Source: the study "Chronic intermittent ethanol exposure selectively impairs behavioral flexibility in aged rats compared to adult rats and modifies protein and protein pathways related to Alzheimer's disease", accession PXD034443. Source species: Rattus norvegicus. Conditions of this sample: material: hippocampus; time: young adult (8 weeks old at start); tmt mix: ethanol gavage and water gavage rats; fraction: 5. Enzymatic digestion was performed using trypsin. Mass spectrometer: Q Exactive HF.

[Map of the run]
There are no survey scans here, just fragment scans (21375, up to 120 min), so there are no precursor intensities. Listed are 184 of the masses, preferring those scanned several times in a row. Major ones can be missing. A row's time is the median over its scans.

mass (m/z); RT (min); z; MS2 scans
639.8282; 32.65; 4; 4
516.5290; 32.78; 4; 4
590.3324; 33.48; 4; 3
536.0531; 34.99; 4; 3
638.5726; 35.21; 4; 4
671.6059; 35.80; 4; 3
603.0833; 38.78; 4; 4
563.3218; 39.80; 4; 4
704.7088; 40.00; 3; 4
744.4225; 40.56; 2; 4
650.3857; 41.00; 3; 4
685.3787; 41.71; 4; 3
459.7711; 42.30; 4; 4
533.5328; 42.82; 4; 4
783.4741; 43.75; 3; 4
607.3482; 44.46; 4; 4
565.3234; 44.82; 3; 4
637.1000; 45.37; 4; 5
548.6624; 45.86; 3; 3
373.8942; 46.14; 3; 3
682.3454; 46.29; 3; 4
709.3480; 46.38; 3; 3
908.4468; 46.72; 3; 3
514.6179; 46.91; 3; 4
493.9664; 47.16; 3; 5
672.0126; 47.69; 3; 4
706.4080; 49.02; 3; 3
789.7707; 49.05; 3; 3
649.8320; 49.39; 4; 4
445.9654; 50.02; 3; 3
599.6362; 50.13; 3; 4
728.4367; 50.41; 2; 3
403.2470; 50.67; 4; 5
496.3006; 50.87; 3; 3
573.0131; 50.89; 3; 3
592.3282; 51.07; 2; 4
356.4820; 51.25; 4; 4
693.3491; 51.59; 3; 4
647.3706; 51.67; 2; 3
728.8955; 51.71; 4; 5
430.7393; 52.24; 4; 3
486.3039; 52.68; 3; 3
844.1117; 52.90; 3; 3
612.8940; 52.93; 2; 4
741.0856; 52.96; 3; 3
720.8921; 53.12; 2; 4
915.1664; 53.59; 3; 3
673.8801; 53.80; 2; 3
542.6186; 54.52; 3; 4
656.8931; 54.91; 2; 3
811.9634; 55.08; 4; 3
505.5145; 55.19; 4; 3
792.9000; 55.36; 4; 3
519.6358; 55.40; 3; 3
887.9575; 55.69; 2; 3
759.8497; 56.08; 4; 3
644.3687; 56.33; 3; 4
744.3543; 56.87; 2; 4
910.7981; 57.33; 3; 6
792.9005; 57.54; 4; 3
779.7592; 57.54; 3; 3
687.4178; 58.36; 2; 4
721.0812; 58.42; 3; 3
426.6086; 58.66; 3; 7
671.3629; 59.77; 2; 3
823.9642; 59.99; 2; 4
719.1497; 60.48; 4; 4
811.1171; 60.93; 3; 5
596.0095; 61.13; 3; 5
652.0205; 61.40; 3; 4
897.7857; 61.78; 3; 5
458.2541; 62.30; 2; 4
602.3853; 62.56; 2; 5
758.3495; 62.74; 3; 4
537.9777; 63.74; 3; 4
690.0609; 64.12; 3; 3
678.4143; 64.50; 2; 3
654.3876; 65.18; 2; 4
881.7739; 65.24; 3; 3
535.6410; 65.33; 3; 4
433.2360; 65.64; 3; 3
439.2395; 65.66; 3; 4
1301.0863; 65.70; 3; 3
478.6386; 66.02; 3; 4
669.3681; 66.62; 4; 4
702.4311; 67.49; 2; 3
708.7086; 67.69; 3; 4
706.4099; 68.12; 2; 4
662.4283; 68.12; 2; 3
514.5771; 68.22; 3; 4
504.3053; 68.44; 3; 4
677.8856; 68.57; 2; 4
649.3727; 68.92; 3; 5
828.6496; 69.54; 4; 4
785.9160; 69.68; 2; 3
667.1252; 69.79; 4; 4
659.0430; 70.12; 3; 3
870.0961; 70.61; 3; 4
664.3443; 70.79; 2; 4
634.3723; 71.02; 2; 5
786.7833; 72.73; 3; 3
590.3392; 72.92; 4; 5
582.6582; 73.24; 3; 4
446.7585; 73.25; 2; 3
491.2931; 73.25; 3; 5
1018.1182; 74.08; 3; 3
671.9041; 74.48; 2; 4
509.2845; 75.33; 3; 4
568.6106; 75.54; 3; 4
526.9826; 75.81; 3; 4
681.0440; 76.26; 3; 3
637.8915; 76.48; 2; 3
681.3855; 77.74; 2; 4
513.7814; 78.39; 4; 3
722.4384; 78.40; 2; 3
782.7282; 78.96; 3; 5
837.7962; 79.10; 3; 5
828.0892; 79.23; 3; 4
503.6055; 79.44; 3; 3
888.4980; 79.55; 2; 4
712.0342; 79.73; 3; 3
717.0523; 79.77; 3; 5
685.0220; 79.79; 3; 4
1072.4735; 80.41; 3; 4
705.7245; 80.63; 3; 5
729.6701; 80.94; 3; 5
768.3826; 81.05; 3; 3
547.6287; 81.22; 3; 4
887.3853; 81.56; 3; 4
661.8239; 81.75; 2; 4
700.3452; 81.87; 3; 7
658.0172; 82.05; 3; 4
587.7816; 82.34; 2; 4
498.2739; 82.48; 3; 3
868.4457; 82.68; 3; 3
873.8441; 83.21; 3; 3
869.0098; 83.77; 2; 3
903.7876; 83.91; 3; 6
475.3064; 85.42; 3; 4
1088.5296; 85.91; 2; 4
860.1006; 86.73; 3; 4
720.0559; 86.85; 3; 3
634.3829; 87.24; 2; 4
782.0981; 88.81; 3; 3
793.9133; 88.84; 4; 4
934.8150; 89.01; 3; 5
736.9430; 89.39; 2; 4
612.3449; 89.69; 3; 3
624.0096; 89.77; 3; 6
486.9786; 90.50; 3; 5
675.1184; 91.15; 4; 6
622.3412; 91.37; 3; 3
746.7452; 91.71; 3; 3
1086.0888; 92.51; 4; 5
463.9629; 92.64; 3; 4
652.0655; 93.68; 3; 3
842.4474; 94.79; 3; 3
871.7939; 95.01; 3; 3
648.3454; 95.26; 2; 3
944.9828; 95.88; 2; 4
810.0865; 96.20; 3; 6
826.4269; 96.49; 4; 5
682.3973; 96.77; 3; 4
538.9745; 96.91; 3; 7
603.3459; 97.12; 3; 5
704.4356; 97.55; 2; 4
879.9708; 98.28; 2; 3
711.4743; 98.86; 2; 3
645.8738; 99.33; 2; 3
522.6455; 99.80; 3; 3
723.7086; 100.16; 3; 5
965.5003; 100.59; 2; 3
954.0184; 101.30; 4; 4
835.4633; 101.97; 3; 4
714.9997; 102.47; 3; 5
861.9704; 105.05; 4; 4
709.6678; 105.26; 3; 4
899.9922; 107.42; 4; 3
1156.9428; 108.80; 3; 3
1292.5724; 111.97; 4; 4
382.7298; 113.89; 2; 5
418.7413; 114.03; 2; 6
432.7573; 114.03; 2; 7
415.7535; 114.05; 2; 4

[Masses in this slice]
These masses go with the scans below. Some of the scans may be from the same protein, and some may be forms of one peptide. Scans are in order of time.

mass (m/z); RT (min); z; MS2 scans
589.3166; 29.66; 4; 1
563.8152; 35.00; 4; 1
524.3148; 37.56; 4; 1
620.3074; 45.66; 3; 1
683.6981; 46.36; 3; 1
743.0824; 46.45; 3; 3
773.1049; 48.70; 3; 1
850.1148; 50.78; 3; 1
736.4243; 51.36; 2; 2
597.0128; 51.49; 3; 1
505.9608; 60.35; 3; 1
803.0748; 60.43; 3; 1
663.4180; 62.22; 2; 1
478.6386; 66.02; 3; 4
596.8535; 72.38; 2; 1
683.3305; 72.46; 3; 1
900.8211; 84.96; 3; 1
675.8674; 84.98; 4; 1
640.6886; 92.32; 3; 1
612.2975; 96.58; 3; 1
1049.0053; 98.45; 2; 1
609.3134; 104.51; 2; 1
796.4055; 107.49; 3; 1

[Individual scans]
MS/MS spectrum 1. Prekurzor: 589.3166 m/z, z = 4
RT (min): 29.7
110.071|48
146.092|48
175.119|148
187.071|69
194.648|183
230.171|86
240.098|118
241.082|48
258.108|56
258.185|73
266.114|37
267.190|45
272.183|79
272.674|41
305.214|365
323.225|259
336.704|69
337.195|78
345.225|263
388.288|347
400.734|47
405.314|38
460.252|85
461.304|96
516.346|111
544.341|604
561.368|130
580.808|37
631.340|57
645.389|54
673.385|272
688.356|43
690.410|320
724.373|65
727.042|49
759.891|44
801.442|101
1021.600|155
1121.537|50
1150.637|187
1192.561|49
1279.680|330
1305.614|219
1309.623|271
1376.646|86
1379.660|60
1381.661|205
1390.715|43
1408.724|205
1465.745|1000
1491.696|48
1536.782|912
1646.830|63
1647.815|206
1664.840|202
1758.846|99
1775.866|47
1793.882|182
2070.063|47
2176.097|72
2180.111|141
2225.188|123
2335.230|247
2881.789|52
Assignments: {"y1+": 175.12, "y3+": 345.23, "y4+": 460.25, "y6+": 1021.60, "y7+": 1150.64, "y8+": 1279.68, "y9+": 1408.72, "y10+": 1465.75, "y11+": 1536.78, "y12+": 1664.84, "y13+": 1793.88, "b2+": 561.37, "b3+": 690.41, "y8-H2O++": 631.34, "y9-H2O+": 1390.72, "y10-H2O++": 724.37, "y11-H2O++": 759.89, "y12-H2O+": 1646.83, "y12-NH3+": 1647.82, "y13-H2O+": 1775.87, "b2-NH3+": 544.34, "b2-H2O++": 272.18, "b2-NH3++": 272.67, "b3-NH3+": 673.39, "b3-H2O++": 336.70, "b3-NH3++": 337.20, "b4-NH3+": 801.44, "b4-H2O++": 400.73, "internal GE": 187.07, "internal EQ-H2O": 240.10, "internal EQ": 258.11, "cleaved tag": 305.21}
Possible identities:
1) QK[TMTpro]EQAGEEEK[TMTpro]EDAVR, 99%

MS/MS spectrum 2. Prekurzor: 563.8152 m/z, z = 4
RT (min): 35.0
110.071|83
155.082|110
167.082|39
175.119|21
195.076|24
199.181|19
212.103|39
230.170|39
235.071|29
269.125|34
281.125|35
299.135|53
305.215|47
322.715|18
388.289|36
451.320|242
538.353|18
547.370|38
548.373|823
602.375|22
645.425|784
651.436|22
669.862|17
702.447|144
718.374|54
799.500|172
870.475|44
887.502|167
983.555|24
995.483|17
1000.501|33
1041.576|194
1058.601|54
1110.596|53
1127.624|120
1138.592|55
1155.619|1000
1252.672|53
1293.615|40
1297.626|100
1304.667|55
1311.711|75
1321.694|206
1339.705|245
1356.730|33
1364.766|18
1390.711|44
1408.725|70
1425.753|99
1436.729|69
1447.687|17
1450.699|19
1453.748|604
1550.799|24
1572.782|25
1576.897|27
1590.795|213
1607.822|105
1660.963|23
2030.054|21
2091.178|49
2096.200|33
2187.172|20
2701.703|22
Assignments: {"y1+": 451.32, "y2+": 548.37, "y3+": 645.43, "y4+": 702.45, "y5+": 799.50, "b5+": 887.50, "b7+": 1041.58, "b8+": 1155.62, "b9+": 1252.67, "b10+": 1339.71, "b11+": 1453.75, "b12+": 1550.80, "b13+": 1607.82, "y7-NH3+": 983.56, "b5-NH3+": 870.48, "b8-NH3+": 1138.59, "b10-H2O+": 1321.69, "b11-NH3+": 1436.73, "b11-H2O++": 718.37, "b13-NH3+": 1590.80, "a8+": 1127.62, "a10+": 1311.71, "a11+": 1425.75, "internal PG": 155.08, "internal PN": 212.10, "internal NPG": 269.13, "internal NPS-H2O": 281.13, "internal NPS": 299.14, "cleaved tag": 305.22}
Possible identities:
1) [TMTpro]-RTPNNPGNPSNPGPPK[TMTpro], 99%

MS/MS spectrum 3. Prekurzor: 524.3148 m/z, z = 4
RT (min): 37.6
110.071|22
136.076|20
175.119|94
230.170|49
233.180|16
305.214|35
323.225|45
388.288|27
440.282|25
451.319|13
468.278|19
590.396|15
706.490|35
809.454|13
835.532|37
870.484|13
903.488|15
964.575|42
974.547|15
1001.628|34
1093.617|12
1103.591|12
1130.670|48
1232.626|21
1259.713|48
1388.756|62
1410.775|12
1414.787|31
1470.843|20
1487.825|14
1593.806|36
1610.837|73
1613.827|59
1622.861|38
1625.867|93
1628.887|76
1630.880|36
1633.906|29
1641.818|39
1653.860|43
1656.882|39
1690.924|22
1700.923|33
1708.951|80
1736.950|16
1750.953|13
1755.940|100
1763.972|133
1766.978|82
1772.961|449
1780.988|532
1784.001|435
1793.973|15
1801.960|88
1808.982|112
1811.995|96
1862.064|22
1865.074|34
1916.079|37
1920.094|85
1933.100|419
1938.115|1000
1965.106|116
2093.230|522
Assignments: {"y1+": 175.12, "y3+": 706.49, "y4+": 835.53, "y5+": 964.58, "y6+": 1093.62, "b1+": 468.28, "b3+": 1001.63, "b4+": 1130.67, "b5+": 1259.71, "b6+": 1388.76, "b7+": 1487.83, "y2-NH3+": 590.40, "a1+": 440.28, "imm Y": 136.08, "cleaved tag": 305.21}
Possible identities:
1) [TMTpro]-YTK[TMTpro]EEEVK[TMTpro]R, 90%

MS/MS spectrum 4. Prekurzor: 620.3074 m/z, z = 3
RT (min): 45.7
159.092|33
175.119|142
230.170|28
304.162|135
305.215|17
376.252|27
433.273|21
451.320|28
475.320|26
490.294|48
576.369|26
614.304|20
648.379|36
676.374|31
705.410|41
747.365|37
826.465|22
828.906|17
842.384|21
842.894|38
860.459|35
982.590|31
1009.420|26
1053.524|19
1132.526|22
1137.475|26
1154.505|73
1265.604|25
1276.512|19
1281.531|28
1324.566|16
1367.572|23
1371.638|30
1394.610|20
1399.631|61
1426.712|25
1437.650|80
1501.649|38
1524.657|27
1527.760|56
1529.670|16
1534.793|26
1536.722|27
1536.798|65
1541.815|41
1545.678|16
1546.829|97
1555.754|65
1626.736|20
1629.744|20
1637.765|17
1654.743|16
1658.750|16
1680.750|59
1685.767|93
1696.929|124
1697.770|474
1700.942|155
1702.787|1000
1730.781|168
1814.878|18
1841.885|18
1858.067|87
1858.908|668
Assignments: {"y1+": 175.12, "y2+": 304.16, "y6+": 747.37, "y10+": 1154.51, "b1+": 376.25, "b2+": 475.32, "b3+": 576.37, "b4+": 705.41, "b11+": 1426.71, "b12+": 1555.75, "y9-NH3+": 1009.42, "y10-NH3+": 1137.48, "y12-NH3+": 1367.57, "a12+": 1527.76, "p-H2O+++": 614.30, "p+": 1858.91, "cleaved tag": 305.22}
Possible identities:
1) [TMTpro]-AVTEQGAELSNEER with a sodium ion in place of a proton (+21.982 Da) (unlocalised), 40%

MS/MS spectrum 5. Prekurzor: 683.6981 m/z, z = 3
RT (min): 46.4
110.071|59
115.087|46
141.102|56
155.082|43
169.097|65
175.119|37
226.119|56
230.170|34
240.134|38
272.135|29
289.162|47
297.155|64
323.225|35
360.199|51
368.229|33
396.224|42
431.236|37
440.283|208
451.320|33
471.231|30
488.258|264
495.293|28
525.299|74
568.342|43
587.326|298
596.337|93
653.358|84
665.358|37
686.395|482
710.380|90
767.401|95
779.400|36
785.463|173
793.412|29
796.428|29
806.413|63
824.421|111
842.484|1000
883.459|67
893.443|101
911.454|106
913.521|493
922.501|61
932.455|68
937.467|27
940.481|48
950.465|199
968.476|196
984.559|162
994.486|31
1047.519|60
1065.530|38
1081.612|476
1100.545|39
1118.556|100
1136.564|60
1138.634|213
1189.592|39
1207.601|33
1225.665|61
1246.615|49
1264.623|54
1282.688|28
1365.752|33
Assignments: {"y1+": 175.12, "y3+": 289.16, "y4+": 360.20, "y5+": 431.24, "y6+": 488.26, "y7+": 587.33, "y8+": 686.40, "y9+": 785.46, "y10+": 842.48, "y11+": 913.52, "y12+": 984.56, "y13+": 1081.61, "y14+": 1138.63, "y15+": 1225.67, "y16+": 1282.69, "b2+": 525.30, "b3+": 596.34, "b4+": 653.36, "b5+": 710.38, "b6+": 767.40, "b7+": 824.42, "b8+": 911.45, "b9+": 968.48, "b10+": 1065.53, "b11+": 1136.56, "b12+": 1207.60, "b13+": 1264.62, "y3-NH3+": 272.14, "y6-NH3+": 471.23, "b7-H2O+": 806.41, "b8-H2O+": 893.44, "b9-H2O+": 950.47, "b10-H2O+": 1047.52, "b11-H2O+": 1118.56, "b12-H2O+": 1189.59, "b13-H2O+": 1246.62, "a1+": 440.28, "a3+": 568.34, "a7+": 796.43, "a8+": 883.46, "a9+": 940.48, "internal PA-CO": 141.10, "internal GP": 155.08, "internal PA": 169.10, "internal GPA": 226.12, "internal PAA": 240.13, "internal GPAA": 297.16, "internal PAAGV": 396.22, "internal PAAGVV": 495.29}
Possible identities:
1) [TMTpro]-YGAGGGGSGPAAGVVVGAAGGR, 99%

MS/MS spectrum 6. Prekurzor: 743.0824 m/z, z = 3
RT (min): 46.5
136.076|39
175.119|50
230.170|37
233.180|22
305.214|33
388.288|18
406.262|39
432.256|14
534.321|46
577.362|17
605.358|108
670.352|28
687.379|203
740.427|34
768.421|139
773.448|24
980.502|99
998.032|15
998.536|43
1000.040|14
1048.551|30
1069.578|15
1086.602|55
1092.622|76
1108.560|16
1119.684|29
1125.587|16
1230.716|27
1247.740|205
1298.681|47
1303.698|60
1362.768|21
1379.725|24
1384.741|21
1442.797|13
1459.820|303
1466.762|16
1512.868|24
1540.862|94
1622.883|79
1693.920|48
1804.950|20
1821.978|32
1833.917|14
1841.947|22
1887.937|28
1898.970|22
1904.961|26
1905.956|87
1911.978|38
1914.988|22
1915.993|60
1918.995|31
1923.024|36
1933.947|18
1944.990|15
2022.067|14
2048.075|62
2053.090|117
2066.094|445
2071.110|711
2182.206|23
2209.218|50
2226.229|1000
Assignments: {"y1+": 175.12, "y4+": 432.26, "y7+": 687.38, "y8+": 1119.68, "y9+": 1247.74, "y10+": 1362.77, "y11+": 1459.82, "y12+": 1622.88, "y13+": 1693.92, "y14+": 1821.98, "b1+": 406.26, "b2+": 534.32, "b3+": 605.36, "b4+": 768.42, "b6+": 980.50, "b7+": 1108.56, "b8+": 1540.86, "y7-NH3+": 670.35, "y9-NH3+": 1230.72, "y11-NH3+": 1442.80, "y14-NH3+": 1804.95, "b13-NH3+": 1923.02, "a3+": 577.36, "a4+": 740.43, "a8+": 1512.87, "internal PDQK[TMTpro]": 773.45, "imm Y": 136.08, "cleaved tag": 305.21}
Possible identities:
1) [TMTpro]-TQAYPDQK[TMTpro]PGTSGLR, 99%

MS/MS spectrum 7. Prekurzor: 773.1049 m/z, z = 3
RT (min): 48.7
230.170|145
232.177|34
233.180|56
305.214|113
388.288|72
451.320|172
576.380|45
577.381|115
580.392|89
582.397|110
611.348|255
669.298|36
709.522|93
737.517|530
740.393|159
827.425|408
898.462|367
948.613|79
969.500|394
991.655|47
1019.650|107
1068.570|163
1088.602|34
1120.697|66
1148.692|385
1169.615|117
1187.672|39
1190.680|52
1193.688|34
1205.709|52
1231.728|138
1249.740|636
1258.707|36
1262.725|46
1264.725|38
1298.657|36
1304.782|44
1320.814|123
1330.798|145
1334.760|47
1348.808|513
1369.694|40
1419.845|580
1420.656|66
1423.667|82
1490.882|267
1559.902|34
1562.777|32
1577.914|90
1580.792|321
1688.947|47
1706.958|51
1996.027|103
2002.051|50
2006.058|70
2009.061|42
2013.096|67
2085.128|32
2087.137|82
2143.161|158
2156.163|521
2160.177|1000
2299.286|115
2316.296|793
Assignments: {"y1+": 451.32, "y2+": 611.35, "y3+": 740.39, "y4+": 827.43, "y5+": 898.46, "y6+": 969.50, "y7+": 1068.57, "y8+": 1169.62, "y9+": 1298.66, "y10+": 1369.69, "y12+": 1580.79, "b1+": 737.52, "b3+": 948.61, "b4+": 1019.65, "b5+": 1148.69, "b6+": 1249.74, "b7+": 1348.81, "b8+": 1419.85, "b9+": 1490.88, "b10+": 1577.91, "b11+": 1706.96, "y12-H2O+": 1562.78, "b6-H2O+": 1231.73, "b7-H2O+": 1330.80, "b10-H2O+": 1559.90, "b11-H2O+": 1688.95, "a1+": 709.52, "a4+": 991.66, "a5+": 1120.70, "a7+": 1320.81, "cleaved tag": 305.21}
Possible identities:
1) [TMTpro]-K[TMTpro]PNAETVAASEC[Carbamidomethyl]K[TMTpro], 99%

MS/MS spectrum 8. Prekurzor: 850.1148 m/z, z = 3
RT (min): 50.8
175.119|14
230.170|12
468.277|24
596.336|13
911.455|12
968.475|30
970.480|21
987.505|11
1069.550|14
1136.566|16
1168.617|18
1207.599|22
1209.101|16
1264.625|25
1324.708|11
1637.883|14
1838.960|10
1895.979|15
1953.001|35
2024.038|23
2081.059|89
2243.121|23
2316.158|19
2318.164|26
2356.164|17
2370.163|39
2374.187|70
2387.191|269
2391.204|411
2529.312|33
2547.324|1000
Assignments: {"y1+": 175.12, "y12+": 987.51, "y20+": 1637.88, "y23+": 1838.96, "y24+": 1895.98, "y25+": 1953.00, "y26+": 2024.04, "y27+": 2081.06, "b1+": 468.28, "b3+": 596.34, "b8+": 911.46, "b9+": 968.48, "b11+": 1136.57, "b12+": 1207.60, "b13+": 1264.63, "y12-NH3+": 970.48, "y13-NH3+": 1069.55, "y14-NH3+": 1168.62, "y16-NH3+": 1324.71}
Possible identities:
1) [TMTpro]-YGAGGGGSGPAAGVVVGAAGGR[Methyl]GAGGSR, 35%

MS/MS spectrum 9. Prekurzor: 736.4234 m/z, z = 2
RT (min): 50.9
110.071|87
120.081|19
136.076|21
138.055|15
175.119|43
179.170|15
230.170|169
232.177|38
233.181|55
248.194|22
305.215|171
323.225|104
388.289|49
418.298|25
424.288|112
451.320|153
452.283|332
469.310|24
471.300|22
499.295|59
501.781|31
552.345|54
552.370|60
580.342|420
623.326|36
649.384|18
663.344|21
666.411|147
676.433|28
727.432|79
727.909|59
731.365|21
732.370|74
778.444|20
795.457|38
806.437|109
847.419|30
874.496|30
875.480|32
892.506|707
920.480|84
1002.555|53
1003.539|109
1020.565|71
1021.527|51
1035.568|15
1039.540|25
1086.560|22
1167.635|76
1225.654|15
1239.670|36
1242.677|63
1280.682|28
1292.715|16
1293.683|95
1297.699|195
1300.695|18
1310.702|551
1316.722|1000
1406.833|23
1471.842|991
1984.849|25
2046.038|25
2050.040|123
Assignments: {"y1+": 451.32, "y2+": 552.37, "y3+": 666.41, "y4+": 795.46, "y5+": 892.51, "y6+": 1020.57, "b1+": 452.28, "b2+": 580.34, "b4+": 806.44, "b5+": 920.48, "b6+": 1021.53, "y3-NH3+": 649.38, "y5-H2O+": 874.50, "y5-NH3+": 875.48, "y6-H2O+": 1002.56, "y6-NH3+": 1003.54, "y6-H2O++": 501.78, "a1+": 424.29, "a2+": 552.35, "a4+": 778.44, "p-NH3++": 727.91, "p+": 1471.84, "imm F": 120.08, "cleaved tag": 305.22}
Possible identities:
1) [TMTpro]-FQPENTK[TMTpro], 99%

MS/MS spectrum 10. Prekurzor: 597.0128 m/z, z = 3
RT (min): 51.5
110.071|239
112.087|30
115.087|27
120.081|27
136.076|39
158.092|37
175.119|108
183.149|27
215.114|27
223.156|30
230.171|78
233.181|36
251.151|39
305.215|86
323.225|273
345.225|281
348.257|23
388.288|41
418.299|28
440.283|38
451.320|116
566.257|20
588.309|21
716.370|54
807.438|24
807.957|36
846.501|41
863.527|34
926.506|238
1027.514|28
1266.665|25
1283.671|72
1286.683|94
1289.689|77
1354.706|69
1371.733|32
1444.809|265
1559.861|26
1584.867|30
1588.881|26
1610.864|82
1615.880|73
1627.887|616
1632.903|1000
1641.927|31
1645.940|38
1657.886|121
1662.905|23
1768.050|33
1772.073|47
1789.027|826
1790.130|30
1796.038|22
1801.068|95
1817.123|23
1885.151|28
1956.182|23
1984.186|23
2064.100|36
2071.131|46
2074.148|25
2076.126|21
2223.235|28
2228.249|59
Assignments: {"y1+": 175.12, "y3+": 345.23, "y5+": 588.31, "y6+": 716.37, "y8+": 926.51, "y12+": 1371.73, "b1+": 418.30, "b5+": 863.53, "b10+": 1444.81, "b12++": 807.96, "y1-NH3+": 158.09, "y2-NH3+": 215.11, "y12-NH3+": 1354.71, "b5-NH3+": 846.50, "p+": 1789.03, "imm R-NH3": 112.09, "cleaved tag": 305.22}
Possible identities:
1) [TMTpro]-LSTTRPIQQDLGR, 99%

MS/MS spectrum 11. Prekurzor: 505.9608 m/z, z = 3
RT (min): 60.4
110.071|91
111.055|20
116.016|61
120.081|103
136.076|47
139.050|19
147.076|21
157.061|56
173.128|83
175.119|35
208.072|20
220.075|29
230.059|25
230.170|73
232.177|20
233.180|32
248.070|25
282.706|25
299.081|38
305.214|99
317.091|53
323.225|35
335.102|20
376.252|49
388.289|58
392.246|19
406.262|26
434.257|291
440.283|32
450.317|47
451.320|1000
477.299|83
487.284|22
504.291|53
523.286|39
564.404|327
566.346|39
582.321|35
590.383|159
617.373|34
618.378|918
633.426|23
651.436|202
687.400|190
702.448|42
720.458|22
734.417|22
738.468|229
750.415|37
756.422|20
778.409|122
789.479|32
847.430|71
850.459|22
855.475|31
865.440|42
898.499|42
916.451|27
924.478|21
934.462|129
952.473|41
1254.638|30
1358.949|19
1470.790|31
Assignments: {"y1+": 451.32, "y2+": 564.40, "y2++": 282.71, "y3+": 651.44, "y4+": 738.47, "y5+": 898.50, "b1+": 434.26, "b3+": 618.38, "b4+": 778.41, "b5+": 865.44, "b6+": 952.47, "y3-H2O+": 633.43, "y4-H2O+": 720.46, "b2-H2O+": 487.28, "b5-H2O+": 847.43, "b6-H2O+": 934.46, "a1+": 406.26, "a2+": 477.30, "a3+": 590.38, "a4+": 750.42, "a6+": 924.48, "internal C[Carbamidomethyl]S-CO": 220.08, "internal C[Carbamidomethyl]S-H2O": 230.06, "internal C[Carbamidomethyl]S": 248.07, "internal C[Carbamidomethyl]SS-H2O": 317.09, "internal C[Carbamidomethyl]SS": 335.10, "cleaved tag": 305.21}
Possible identities:
1) [TMTpro]-EAIC[Carbamidomethyl]SSLK[TMTpro], 99%

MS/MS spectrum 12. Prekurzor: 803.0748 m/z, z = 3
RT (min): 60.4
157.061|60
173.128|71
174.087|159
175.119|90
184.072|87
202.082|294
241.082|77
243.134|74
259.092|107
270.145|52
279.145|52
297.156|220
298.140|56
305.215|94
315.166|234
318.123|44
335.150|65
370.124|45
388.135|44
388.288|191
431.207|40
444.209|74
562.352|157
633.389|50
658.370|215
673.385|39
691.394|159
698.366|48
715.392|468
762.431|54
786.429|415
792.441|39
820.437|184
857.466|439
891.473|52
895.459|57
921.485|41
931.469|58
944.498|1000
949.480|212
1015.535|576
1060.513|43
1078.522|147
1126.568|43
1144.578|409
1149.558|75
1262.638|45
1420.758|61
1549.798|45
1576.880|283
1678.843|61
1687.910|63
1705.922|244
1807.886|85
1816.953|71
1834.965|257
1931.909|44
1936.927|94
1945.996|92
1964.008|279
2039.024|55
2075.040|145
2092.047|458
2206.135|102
Assignments: {"y1+": 175.12, "y2+": 335.15, "y5+": 658.37, "y6+": 715.39, "y7+": 786.43, "y8+": 857.47, "y9+": 944.50, "y10+": 1015.54, "y11+": 1144.58, "y12+": 1576.88, "y13+": 1705.92, "y14+": 1834.97, "y15+": 1964.01, "y17+": 2206.14, "b2+": 202.08, "b3+": 315.17, "b4+": 444.21, "y2-NH3+": 318.12, "y3-NH3+": 431.21, "y6-NH3+": 698.37, "y11-H2O+": 1126.57, "y13-H2O+": 1687.91, "y14-H2O+": 1816.95, "y15-H2O+": 1946.00, "y16-H2O+": 2075.04, "b2-H2O+": 184.07, "b3-H2O+": 297.16, "b3-NH3+": 298.14, "a2+": 174.09, "internal EE-H2O": 241.08, "internal IE": 243.13, "internal EE": 259.09, "internal EEE-H2O": 370.12, "internal EEE": 388.14, "internal EK[TMTpro]": 562.35, "internal K[TMTpro]EA": 633.39, "internal EEK[TMTpro]-H2O": 673.39, "internal EEK[TMTpro]": 691.39, "internal EK[TMTpro]EA": 762.43, "internal EEEK[TMTpro]": 820.44, "cleaved tag": 305.22}
Possible identities:
1) NSIEEEEK[TMTpro]EASAAGPIIC[Carbamidomethyl]R, 99%

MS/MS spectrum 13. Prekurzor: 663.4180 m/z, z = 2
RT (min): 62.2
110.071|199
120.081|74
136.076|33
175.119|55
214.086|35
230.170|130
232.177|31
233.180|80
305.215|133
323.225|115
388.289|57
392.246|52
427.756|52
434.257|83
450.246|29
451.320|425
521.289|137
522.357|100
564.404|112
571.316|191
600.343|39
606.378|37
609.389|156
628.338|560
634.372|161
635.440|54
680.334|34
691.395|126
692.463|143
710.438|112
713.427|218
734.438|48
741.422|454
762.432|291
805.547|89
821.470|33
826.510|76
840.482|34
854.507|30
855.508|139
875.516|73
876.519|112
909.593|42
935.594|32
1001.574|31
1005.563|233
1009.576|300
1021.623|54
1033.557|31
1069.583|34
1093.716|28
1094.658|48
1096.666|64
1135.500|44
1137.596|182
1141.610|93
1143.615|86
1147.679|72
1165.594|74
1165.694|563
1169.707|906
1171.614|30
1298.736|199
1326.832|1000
Assignments: {"y1+": 451.32, "y2+": 564.40, "y3+": 635.44, "y4+": 692.46, "y5+": 805.55, "b1+": 392.25, "b2+": 521.29, "b3+": 634.37, "b4+": 691.40, "b5+": 762.43, "b6+": 875.52, "a3+": 606.38, "a5+": 734.44, "cleaved tag": 305.22}
Possible identities:
1) [TMTpro]-SELGAIK[TMTpro], 99%

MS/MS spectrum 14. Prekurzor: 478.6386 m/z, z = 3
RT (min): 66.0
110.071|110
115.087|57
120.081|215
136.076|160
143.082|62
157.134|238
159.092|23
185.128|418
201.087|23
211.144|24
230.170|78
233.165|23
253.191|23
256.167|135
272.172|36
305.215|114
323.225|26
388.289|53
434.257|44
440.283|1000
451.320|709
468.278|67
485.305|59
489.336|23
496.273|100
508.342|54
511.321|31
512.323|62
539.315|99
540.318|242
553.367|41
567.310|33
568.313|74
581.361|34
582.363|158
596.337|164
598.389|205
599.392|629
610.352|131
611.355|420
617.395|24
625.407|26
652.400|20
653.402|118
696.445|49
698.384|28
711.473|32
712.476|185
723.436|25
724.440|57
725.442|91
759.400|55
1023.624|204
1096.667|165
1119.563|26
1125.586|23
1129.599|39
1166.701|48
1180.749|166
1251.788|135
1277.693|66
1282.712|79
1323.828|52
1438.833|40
Assignments: {"y1+": 451.32, "y2+": 598.39, "y3+": 711.47, "b1+": 468.28, "b2+": 539.32, "b3+": 652.40, "b4+": 723.44, "y2-NH3+": 581.36, "a1+": 440.28, "a2+": 511.32, "internal ALA": 256.17, "imm F": 120.08, "imm Y": 136.08, "cleaved tag": 305.22}
Possible identities:
1) [TMTpro]-YALAIFK[TMTpro], 95%

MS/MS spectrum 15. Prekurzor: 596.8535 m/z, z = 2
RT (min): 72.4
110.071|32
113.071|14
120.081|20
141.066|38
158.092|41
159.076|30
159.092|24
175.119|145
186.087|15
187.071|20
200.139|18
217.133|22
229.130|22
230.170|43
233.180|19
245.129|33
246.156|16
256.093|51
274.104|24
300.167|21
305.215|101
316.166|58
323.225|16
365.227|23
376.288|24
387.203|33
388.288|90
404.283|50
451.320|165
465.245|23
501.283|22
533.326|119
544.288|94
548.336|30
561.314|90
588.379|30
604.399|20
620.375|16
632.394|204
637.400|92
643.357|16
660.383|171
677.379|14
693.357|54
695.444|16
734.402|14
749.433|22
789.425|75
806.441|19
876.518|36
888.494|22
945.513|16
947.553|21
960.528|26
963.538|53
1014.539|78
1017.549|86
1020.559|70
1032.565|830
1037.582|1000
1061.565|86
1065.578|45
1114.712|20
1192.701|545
Assignments: {"y1+": 175.12, "y2+": 246.16, "y5+": 561.31, "y6+": 660.38, "y7+": 789.43, "b1+": 404.28, "b2+": 533.33, "b3+": 632.39, "b5+": 876.52, "b6+": 947.55, "y1-NH3+": 158.09, "y2-NH3+": 229.13, "y3-NH3+": 300.17, "y5-NH3+": 544.29, "y6-NH3+": 643.36, "a1+": 376.29, "a3+": 604.40, "p+": 1192.70, "internal PFA": 316.17, "internal PFAA": 387.20, "imm F": 120.08, "cleaved tag": 305.22}
Possible identities:
1) [TMTpro]-VEVPFAAR, 99%

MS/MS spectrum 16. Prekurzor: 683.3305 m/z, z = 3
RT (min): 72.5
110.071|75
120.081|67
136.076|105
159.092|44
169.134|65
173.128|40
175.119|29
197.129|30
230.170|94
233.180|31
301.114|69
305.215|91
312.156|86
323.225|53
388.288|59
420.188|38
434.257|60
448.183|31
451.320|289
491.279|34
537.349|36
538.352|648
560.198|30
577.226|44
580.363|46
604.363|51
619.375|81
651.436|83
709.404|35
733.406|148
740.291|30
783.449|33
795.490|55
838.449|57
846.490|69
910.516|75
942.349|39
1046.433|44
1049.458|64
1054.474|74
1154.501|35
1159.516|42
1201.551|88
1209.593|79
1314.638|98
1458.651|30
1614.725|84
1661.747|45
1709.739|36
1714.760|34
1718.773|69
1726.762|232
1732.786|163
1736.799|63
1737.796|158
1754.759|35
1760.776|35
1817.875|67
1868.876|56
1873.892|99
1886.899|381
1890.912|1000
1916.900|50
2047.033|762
Assignments: {"y1+": 451.32, "y2+": 538.35, "y3+": 651.44, "y5+": 795.49, "y6+": 910.52, "b3+": 301.11, "b4+": 448.18, "b5+": 577.23, "b6+": 740.29, "b8+": 942.35, "b5-NH3+": 560.20, "a4+": 420.19, "internal DPV": 312.16, "imm F": 120.08, "imm Y": 136.08, "cleaved tag": 305.22}
Possible identities:
1) ADNFEYSDPVDGSISK[TMTpro], 99%

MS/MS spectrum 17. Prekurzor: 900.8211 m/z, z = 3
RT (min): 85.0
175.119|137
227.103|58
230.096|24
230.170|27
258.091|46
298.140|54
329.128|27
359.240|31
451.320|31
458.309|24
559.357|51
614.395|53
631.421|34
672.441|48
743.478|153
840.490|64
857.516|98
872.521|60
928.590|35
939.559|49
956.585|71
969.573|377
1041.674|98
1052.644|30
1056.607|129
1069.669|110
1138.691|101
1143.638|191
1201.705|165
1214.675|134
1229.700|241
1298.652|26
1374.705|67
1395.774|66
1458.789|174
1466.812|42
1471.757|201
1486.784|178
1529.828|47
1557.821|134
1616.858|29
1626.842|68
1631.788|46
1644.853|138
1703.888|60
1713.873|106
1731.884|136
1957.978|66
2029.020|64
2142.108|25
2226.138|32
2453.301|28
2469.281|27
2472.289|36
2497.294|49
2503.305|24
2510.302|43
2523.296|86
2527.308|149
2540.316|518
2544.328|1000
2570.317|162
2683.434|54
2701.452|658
Assignments: {"y1+": 175.12, "y3+": 359.24, "y4+": 458.31, "y5+": 559.36, "y6+": 672.44, "y7+": 743.48, "y8+": 872.52, "y9+": 969.57, "y10+": 1056.61, "y11+": 1143.64, "y12+": 1214.68, "y13+": 1374.71, "y14+": 1471.76, "y15+": 1631.79, "y20+": 2226.14, "b3+": 631.42, "b5+": 857.52, "b6+": 956.59, "b7+": 1069.67, "b8+": 1229.70, "b10+": 1486.78, "b11+": 1557.82, "b12+": 1644.85, "b13+": 1731.88, "b15+": 1957.98, "b16+": 2029.02, "b17+": 2142.11, "b3-NH3+": 614.40, "b5-NH3+": 840.49, "b6-NH3+": 939.56, "b7-NH3+": 1052.64, "b12-H2O+": 1626.84, "b13-H2O+": 1713.87, "a6+": 928.59, "a7+": 1041.67, "a8+": 1201.71, "a10+": 1458.79, "a11+": 1529.83, "a12+": 1616.86, "a13+": 1703.89, "internal PE": 227.10, "internal C[Carbamidomethyl]P-CO": 230.10, "internal C[Carbamidomethyl]P": 258.09, "internal PEA": 298.14, "internal PC[Carbamidomethyl]A": 329.13}
Possible identities:
1) [TMTpro]-GLRPEVIC[Carbamidomethyl]PC[Carbamidomethyl]ASSPEALTVAIR, 99%

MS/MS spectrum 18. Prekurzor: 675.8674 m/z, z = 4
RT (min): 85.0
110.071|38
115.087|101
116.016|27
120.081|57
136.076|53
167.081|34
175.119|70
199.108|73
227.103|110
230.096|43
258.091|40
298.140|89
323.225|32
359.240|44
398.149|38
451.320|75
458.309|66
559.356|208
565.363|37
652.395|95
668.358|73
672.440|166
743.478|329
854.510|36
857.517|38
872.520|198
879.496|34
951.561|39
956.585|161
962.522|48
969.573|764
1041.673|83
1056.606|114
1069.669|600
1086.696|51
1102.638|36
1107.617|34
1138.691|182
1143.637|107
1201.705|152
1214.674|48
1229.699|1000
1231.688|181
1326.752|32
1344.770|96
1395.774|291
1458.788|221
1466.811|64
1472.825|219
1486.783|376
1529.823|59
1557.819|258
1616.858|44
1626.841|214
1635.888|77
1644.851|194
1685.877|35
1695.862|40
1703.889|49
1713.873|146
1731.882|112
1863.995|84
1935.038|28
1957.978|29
Same neutral mass as scan 17, at another charge and at about the same time. Shared peaks include scan 17's y5+, y6+, y7+, y8+, y9+, y10+, y11+ and y12+.
Assignments: {"y1+": 175.12, "y3+": 359.24, "y4+": 458.31, "y5+": 559.36, "y6+": 672.44, "y7+": 743.48, "y8+": 872.52, "y9+": 969.57, "y10+": 1056.61, "y11+": 1143.64, "y12+": 1214.67, "b5+": 857.52, "b6+": 956.59, "b7+": 1069.67, "b8+": 1229.70, "b9+": 1326.75, "b10+": 1486.78, "b11+": 1557.82, "b12+": 1644.85, "b13+": 1731.88, "b15+": 1957.98, "y8-H2O+": 854.51, "y9-H2O+": 951.56, "b12-H2O+": 1626.84, "b13-H2O+": 1713.87, "a7+": 1041.67, "a8+": 1201.71, "a10+": 1458.79, "a11+": 1529.82, "a12+": 1616.86, "a13+": 1703.89, "internal PE-CO": 199.11, "internal PE": 227.10, "internal C[Carbamidomethyl]P-CO": 230.10, "internal C[Carbamidomethyl]P": 258.09, "internal PEA": 298.14}
Possible identities:
1) [TMTpro]-GLRPEVIC[Carbamidomethyl]PC[Carbamidomethyl]ASSPEALTVAIR, 99%

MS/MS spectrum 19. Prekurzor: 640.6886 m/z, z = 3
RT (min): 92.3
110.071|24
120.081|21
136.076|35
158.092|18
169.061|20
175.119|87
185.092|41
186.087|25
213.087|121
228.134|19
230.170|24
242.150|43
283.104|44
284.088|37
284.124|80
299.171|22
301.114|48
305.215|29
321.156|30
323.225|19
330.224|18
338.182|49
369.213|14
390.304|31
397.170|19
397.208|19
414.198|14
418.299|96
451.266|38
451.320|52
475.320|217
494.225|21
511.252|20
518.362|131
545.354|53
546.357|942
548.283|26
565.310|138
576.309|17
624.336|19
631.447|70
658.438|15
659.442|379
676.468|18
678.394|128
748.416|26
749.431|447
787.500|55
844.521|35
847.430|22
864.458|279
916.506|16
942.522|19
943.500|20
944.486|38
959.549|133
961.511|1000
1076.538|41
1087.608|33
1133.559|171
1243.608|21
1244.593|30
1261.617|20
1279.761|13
Assignments: {"y1+": 175.12, "y2+": 338.18, "y3+": 451.27, "y4+": 565.31, "y5+": 678.39, "y6+": 749.43, "y7+": 864.46, "y8+": 961.51, "y9+": 1076.54, "y10+": 1133.56, "y11+": 1261.62, "b1+": 418.30, "b2+": 475.32, "b3+": 546.36, "b4+": 659.44, "b5+": 787.50, "b6+": 844.52, "b7+": 959.55, "y1-NH3+": 158.09, "y2-NH3+": 321.16, "y4-NH3+": 548.28, "y7-NH3+": 847.43, "y8-H2O+": 943.50, "y8-NH3+": 944.49, "y11-H2O+": 1243.61, "y11-NH3+": 1244.59, "b7-NH3+": 942.52, "a1+": 390.30, "a3+": 518.36, "a4+": 631.45, "internal DP-CO": 185.09, "internal QG": 186.09, "internal DP": 213.09, "internal LN": 228.13, "internal LQ": 242.15, "internal PDA": 284.12, "internal LQG": 299.17, "internal QGD": 301.11, "internal PDAL": 397.21, "internal LQGD": 414.20, "internal PDALN": 511.25, "internal PDALNL": 624.34, "imm Y": 136.08, "cleaved tag": 305.22}
Possible identities:
1) [TMTpro]-LGALQGDPDALNLYR, 99%

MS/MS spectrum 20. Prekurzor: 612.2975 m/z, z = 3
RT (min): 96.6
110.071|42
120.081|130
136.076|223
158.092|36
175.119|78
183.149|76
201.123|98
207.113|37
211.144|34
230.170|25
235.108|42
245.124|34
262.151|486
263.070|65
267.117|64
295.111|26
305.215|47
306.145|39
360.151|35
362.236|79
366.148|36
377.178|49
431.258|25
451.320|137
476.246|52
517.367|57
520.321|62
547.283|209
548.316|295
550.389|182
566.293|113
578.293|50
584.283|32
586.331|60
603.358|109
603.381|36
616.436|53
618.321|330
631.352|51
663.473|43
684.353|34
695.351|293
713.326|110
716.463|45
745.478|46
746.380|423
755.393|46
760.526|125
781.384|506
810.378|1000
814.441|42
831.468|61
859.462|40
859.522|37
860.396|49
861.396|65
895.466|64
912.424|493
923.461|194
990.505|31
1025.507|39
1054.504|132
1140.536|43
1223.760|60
Assignments: {"y1+": 175.12, "y2+": 262.15, "y3+": 377.18, "y4+": 476.25, "y5+": 547.28, "y6+": 618.32, "y7+": 781.38, "y8+": 912.42, "y9+": 1025.51, "y10+": 1140.54, "b1+": 362.24, "b2+": 548.32, "b3+": 695.35, "b4+": 810.38, "b5+": 923.46, "b6+": 1054.50, "y1-NH3+": 158.09, "y2-NH3+": 245.12, "y3-NH3+": 360.15, "b3-CH4SO+": 631.35, "b4-CH4SO+": 746.38, "b5-CH4SO+": 859.46, "b6-CH4SO+": 990.51, "a2+": 520.32, "a5+": 895.47, "internal YA-CO": 207.11, "internal YA": 235.11, "internal M[Oxidation]D": 263.07, "internal MY-CO": 267.12, "internal MY": 295.11, "internal YAA": 306.15, "internal MYA": 366.15, "imm Y": 136.08, "cleaved tag": 305.22}
Possible identities:
1) [TMTpro]-GWM[Oxidation]DIMYAAVDSR, 99%

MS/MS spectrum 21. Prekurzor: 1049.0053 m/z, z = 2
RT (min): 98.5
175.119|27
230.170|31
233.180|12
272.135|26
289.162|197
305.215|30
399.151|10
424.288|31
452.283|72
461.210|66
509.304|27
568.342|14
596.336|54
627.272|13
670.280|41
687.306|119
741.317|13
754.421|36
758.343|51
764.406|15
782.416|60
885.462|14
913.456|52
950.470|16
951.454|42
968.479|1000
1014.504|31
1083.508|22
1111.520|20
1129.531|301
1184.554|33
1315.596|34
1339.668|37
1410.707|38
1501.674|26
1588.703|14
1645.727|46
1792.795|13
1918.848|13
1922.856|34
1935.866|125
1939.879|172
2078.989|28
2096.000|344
Assignments: {"y1+": 175.12, "y2+": 289.16, "y4+": 461.21, "y6+": 687.31, "y7+": 758.34, "y9+": 968.48, "y10+": 1083.51, "y11+": 1184.55, "y12+": 1315.60, "y13+": 1501.67, "y14+": 1588.70, "y15+": 1645.73, "b1+": 452.28, "b2+": 509.30, "b3+": 596.34, "b4+": 782.42, "b5+": 913.46, "b6+": 1014.50, "b7+": 1129.53, "b9+": 1339.67, "b10+": 1410.71, "y2-NH3+": 272.14, "y6-NH3+": 670.28, "y7-NH3+": 741.32, "y9-H2O+": 950.47, "y9-NH3+": 951.45, "b4-H2O+": 764.41, "b7-H2O+": 1111.52, "a1+": 424.29, "a3+": 568.34, "a4+": 754.42, "a5+": 885.46, "internal PEGD": 399.15, "cleaved tag": 305.22}
Possible identities:
1) [TMTpro]-FGSWMTDPLAPEGDNR, 99%

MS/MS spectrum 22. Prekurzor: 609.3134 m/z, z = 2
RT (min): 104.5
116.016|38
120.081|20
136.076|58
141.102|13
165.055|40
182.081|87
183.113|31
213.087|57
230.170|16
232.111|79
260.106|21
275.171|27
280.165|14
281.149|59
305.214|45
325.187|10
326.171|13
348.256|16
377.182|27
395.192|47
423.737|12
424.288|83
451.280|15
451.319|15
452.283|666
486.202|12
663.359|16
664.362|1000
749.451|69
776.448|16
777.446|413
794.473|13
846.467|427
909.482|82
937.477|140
Assignments: {"y1+": 182.08, "y2+": 281.15, "b1+": 452.28, "b3+": 664.36, "b4+": 777.45, "b5+": 937.48, "a1+": 424.29, "a4+": 749.45, "a5+": 909.48, "internal PD": 213.09, "internal C[Carbamidomethyl]V-CO": 232.11, "internal C[Carbamidomethyl]V": 260.11, "internal PDL": 326.17, "internal PDLC[Carbamidomethyl]": 486.20, "imm F": 120.08, "imm Y": 136.08, "cleaved tag": 305.21}
Possible identities:
1) [TMTpro]-FPDLC[Carbamidomethyl]VY, 99%

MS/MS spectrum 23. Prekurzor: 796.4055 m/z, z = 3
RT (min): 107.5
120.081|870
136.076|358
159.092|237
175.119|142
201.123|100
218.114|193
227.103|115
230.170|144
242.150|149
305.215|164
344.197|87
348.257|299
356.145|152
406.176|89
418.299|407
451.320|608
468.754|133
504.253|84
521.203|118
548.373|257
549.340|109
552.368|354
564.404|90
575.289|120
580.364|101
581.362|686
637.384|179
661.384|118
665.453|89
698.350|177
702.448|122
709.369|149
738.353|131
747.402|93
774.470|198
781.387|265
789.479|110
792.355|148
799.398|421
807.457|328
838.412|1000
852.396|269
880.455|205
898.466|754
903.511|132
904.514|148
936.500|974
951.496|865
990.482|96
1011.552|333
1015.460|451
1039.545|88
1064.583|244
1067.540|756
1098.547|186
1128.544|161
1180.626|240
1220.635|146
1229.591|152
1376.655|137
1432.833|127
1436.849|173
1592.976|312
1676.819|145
Assignments: {"y1+": 175.12, "y4+": 504.25, "y5+": 575.29, "y6+": 738.35, "y7+": 852.40, "y8+": 1015.46, "y9+": 1128.54, "y10+": 1229.59, "y11+": 1376.66, "b3+": 698.35, "b4+": 799.40, "b5+": 898.47, "b6+": 1011.55, "b4-H2O+": 781.39, "b5-H2O+": 880.46, "imm F": 120.08, "imm Y": 136.08, "cleaved tag": 305.22}
Possible identities:
1) [TMTpro]-FMDTVIFTLYNYASNQR, 99%

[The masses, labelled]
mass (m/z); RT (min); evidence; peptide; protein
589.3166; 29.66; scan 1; QK[TMTpro]EQAGEEEK[TMTpro]EDAVR; Scn2a
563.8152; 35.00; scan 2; [TMTpro]-RTPNNPGNPSNPGPPK[TMTpro]; Cacna1a
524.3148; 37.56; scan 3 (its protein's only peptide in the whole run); [TMTpro]-YTK[TMTpro]EEEVK[TMTpro]R; Mtmr12 (rests on one peptide)
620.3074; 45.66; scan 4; [TMTpro]-AVTEQGAELSNEER, carrying a sodium ion in place of a proton (+21.982 Da) at an undetermined site (only a guess); Ywhaq, if the peptide is right
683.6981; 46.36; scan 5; [TMTpro]-YGAGGGGSGPAAGVVVGAAGGR; Cacna1a
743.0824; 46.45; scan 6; [TMTpro]-TQAYPDQK[TMTpro]PGTSGLR; Pgm1
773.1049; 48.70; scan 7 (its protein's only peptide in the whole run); [TMTpro]-K[TMTpro]PNAETVAASEC[Carbamidomethyl]K[TMTpro]; Wapl (rests on one peptide)
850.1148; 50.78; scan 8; [TMTpro]-YGAGGGGSGPAAGVVVGAAGGR[Methyl]GAGGSR (only a guess); Cacna1a, if the peptide is right
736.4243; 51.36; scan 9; [TMTpro]-FQPENTK[TMTpro]; Serpine2
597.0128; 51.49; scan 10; [TMTpro]-LSTTRPIQQDLGR; Cacna1a
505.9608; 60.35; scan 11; [TMTpro]-EAIC[Carbamidomethyl]SSLK[TMTpro]; Vps18
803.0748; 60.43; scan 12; NSIEEEEK[TMTpro]EASAAGPIIC[Carbamidomethyl]R; Slc2a13
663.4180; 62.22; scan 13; [TMTpro]-SELGAIK[TMTpro]; Scn2a (or a close relative)
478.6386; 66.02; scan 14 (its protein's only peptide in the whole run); [TMTpro]-YALAIFK[TMTpro]; Tbc1d2 (rests on one peptide)
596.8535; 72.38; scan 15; [TMTpro]-VEVPFAAR; Serpine2
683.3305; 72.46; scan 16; ADNFEYSDPVDGSISK[TMTpro]; Pgm1
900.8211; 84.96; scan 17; [TMTpro]-GLRPEVIC[Carbamidomethyl]PC[Carbamidomethyl]ASSPEALTVAIR; Dip2a
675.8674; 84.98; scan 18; [TMTpro]-GLRPEVIC[Carbamidomethyl]PC[Carbamidomethyl]ASSPEALTVAIR; Dip2a
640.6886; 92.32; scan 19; [TMTpro]-LGALQGDPDALNLYR; Vps18
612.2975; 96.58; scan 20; [TMTpro]-GWM[Oxidation]DIMYAAVDSR; Scn2a (or a close relative)
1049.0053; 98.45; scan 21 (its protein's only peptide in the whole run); [TMTpro]-FGSWMTDPLAPEGDNR; Olfm1 (rests on one peptide)
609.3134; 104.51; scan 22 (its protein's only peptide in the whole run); [TMTpro]-FPDLC[Carbamidomethyl]VY; Efr3a (rests on one peptide)
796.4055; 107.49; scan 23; [TMTpro]-FMDTVIFTLYNYASNQR; Iqgap2

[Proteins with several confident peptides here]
- Scans 1, 13 and 20: 3 peptides of Sodium channel protein type 2 subunit alpha (Scn2a, P04775). These scans cover residues 510-524, 1297-1303 and 1423-1435 of its 2005 residues. 2 of the peptides could also come from a close relative.
- Scans 2, 5 and 10: 3 peptides of Voltage-dependent P/Q-type calcium channel subunit alpha-1A (Cacna1a, P54282). These scans cover residues 12-33, 1002-1014 and 1076-1091 of its 2212 residues. Scan 8 may belong here too.
- Scans 6 and 16: 2 peptides of Phosphoglucomutase-1 (Pgm1, P38652). These scans cover residues 9-23 and 471-486 of its 562 residues.
- Scans 9 and 15: 2 peptides of Glia-derived nexin (Serpine2, P07092). These scans cover residues 122-129 and 197-203 of its 397 residues.
- Scans 11 and 19: 2 peptides of Vacuolar protein sorting-associated protein 18 homolog (Vps18, F7F0E9). These scans cover residues 503-517 and 803-810 of its 973 residues.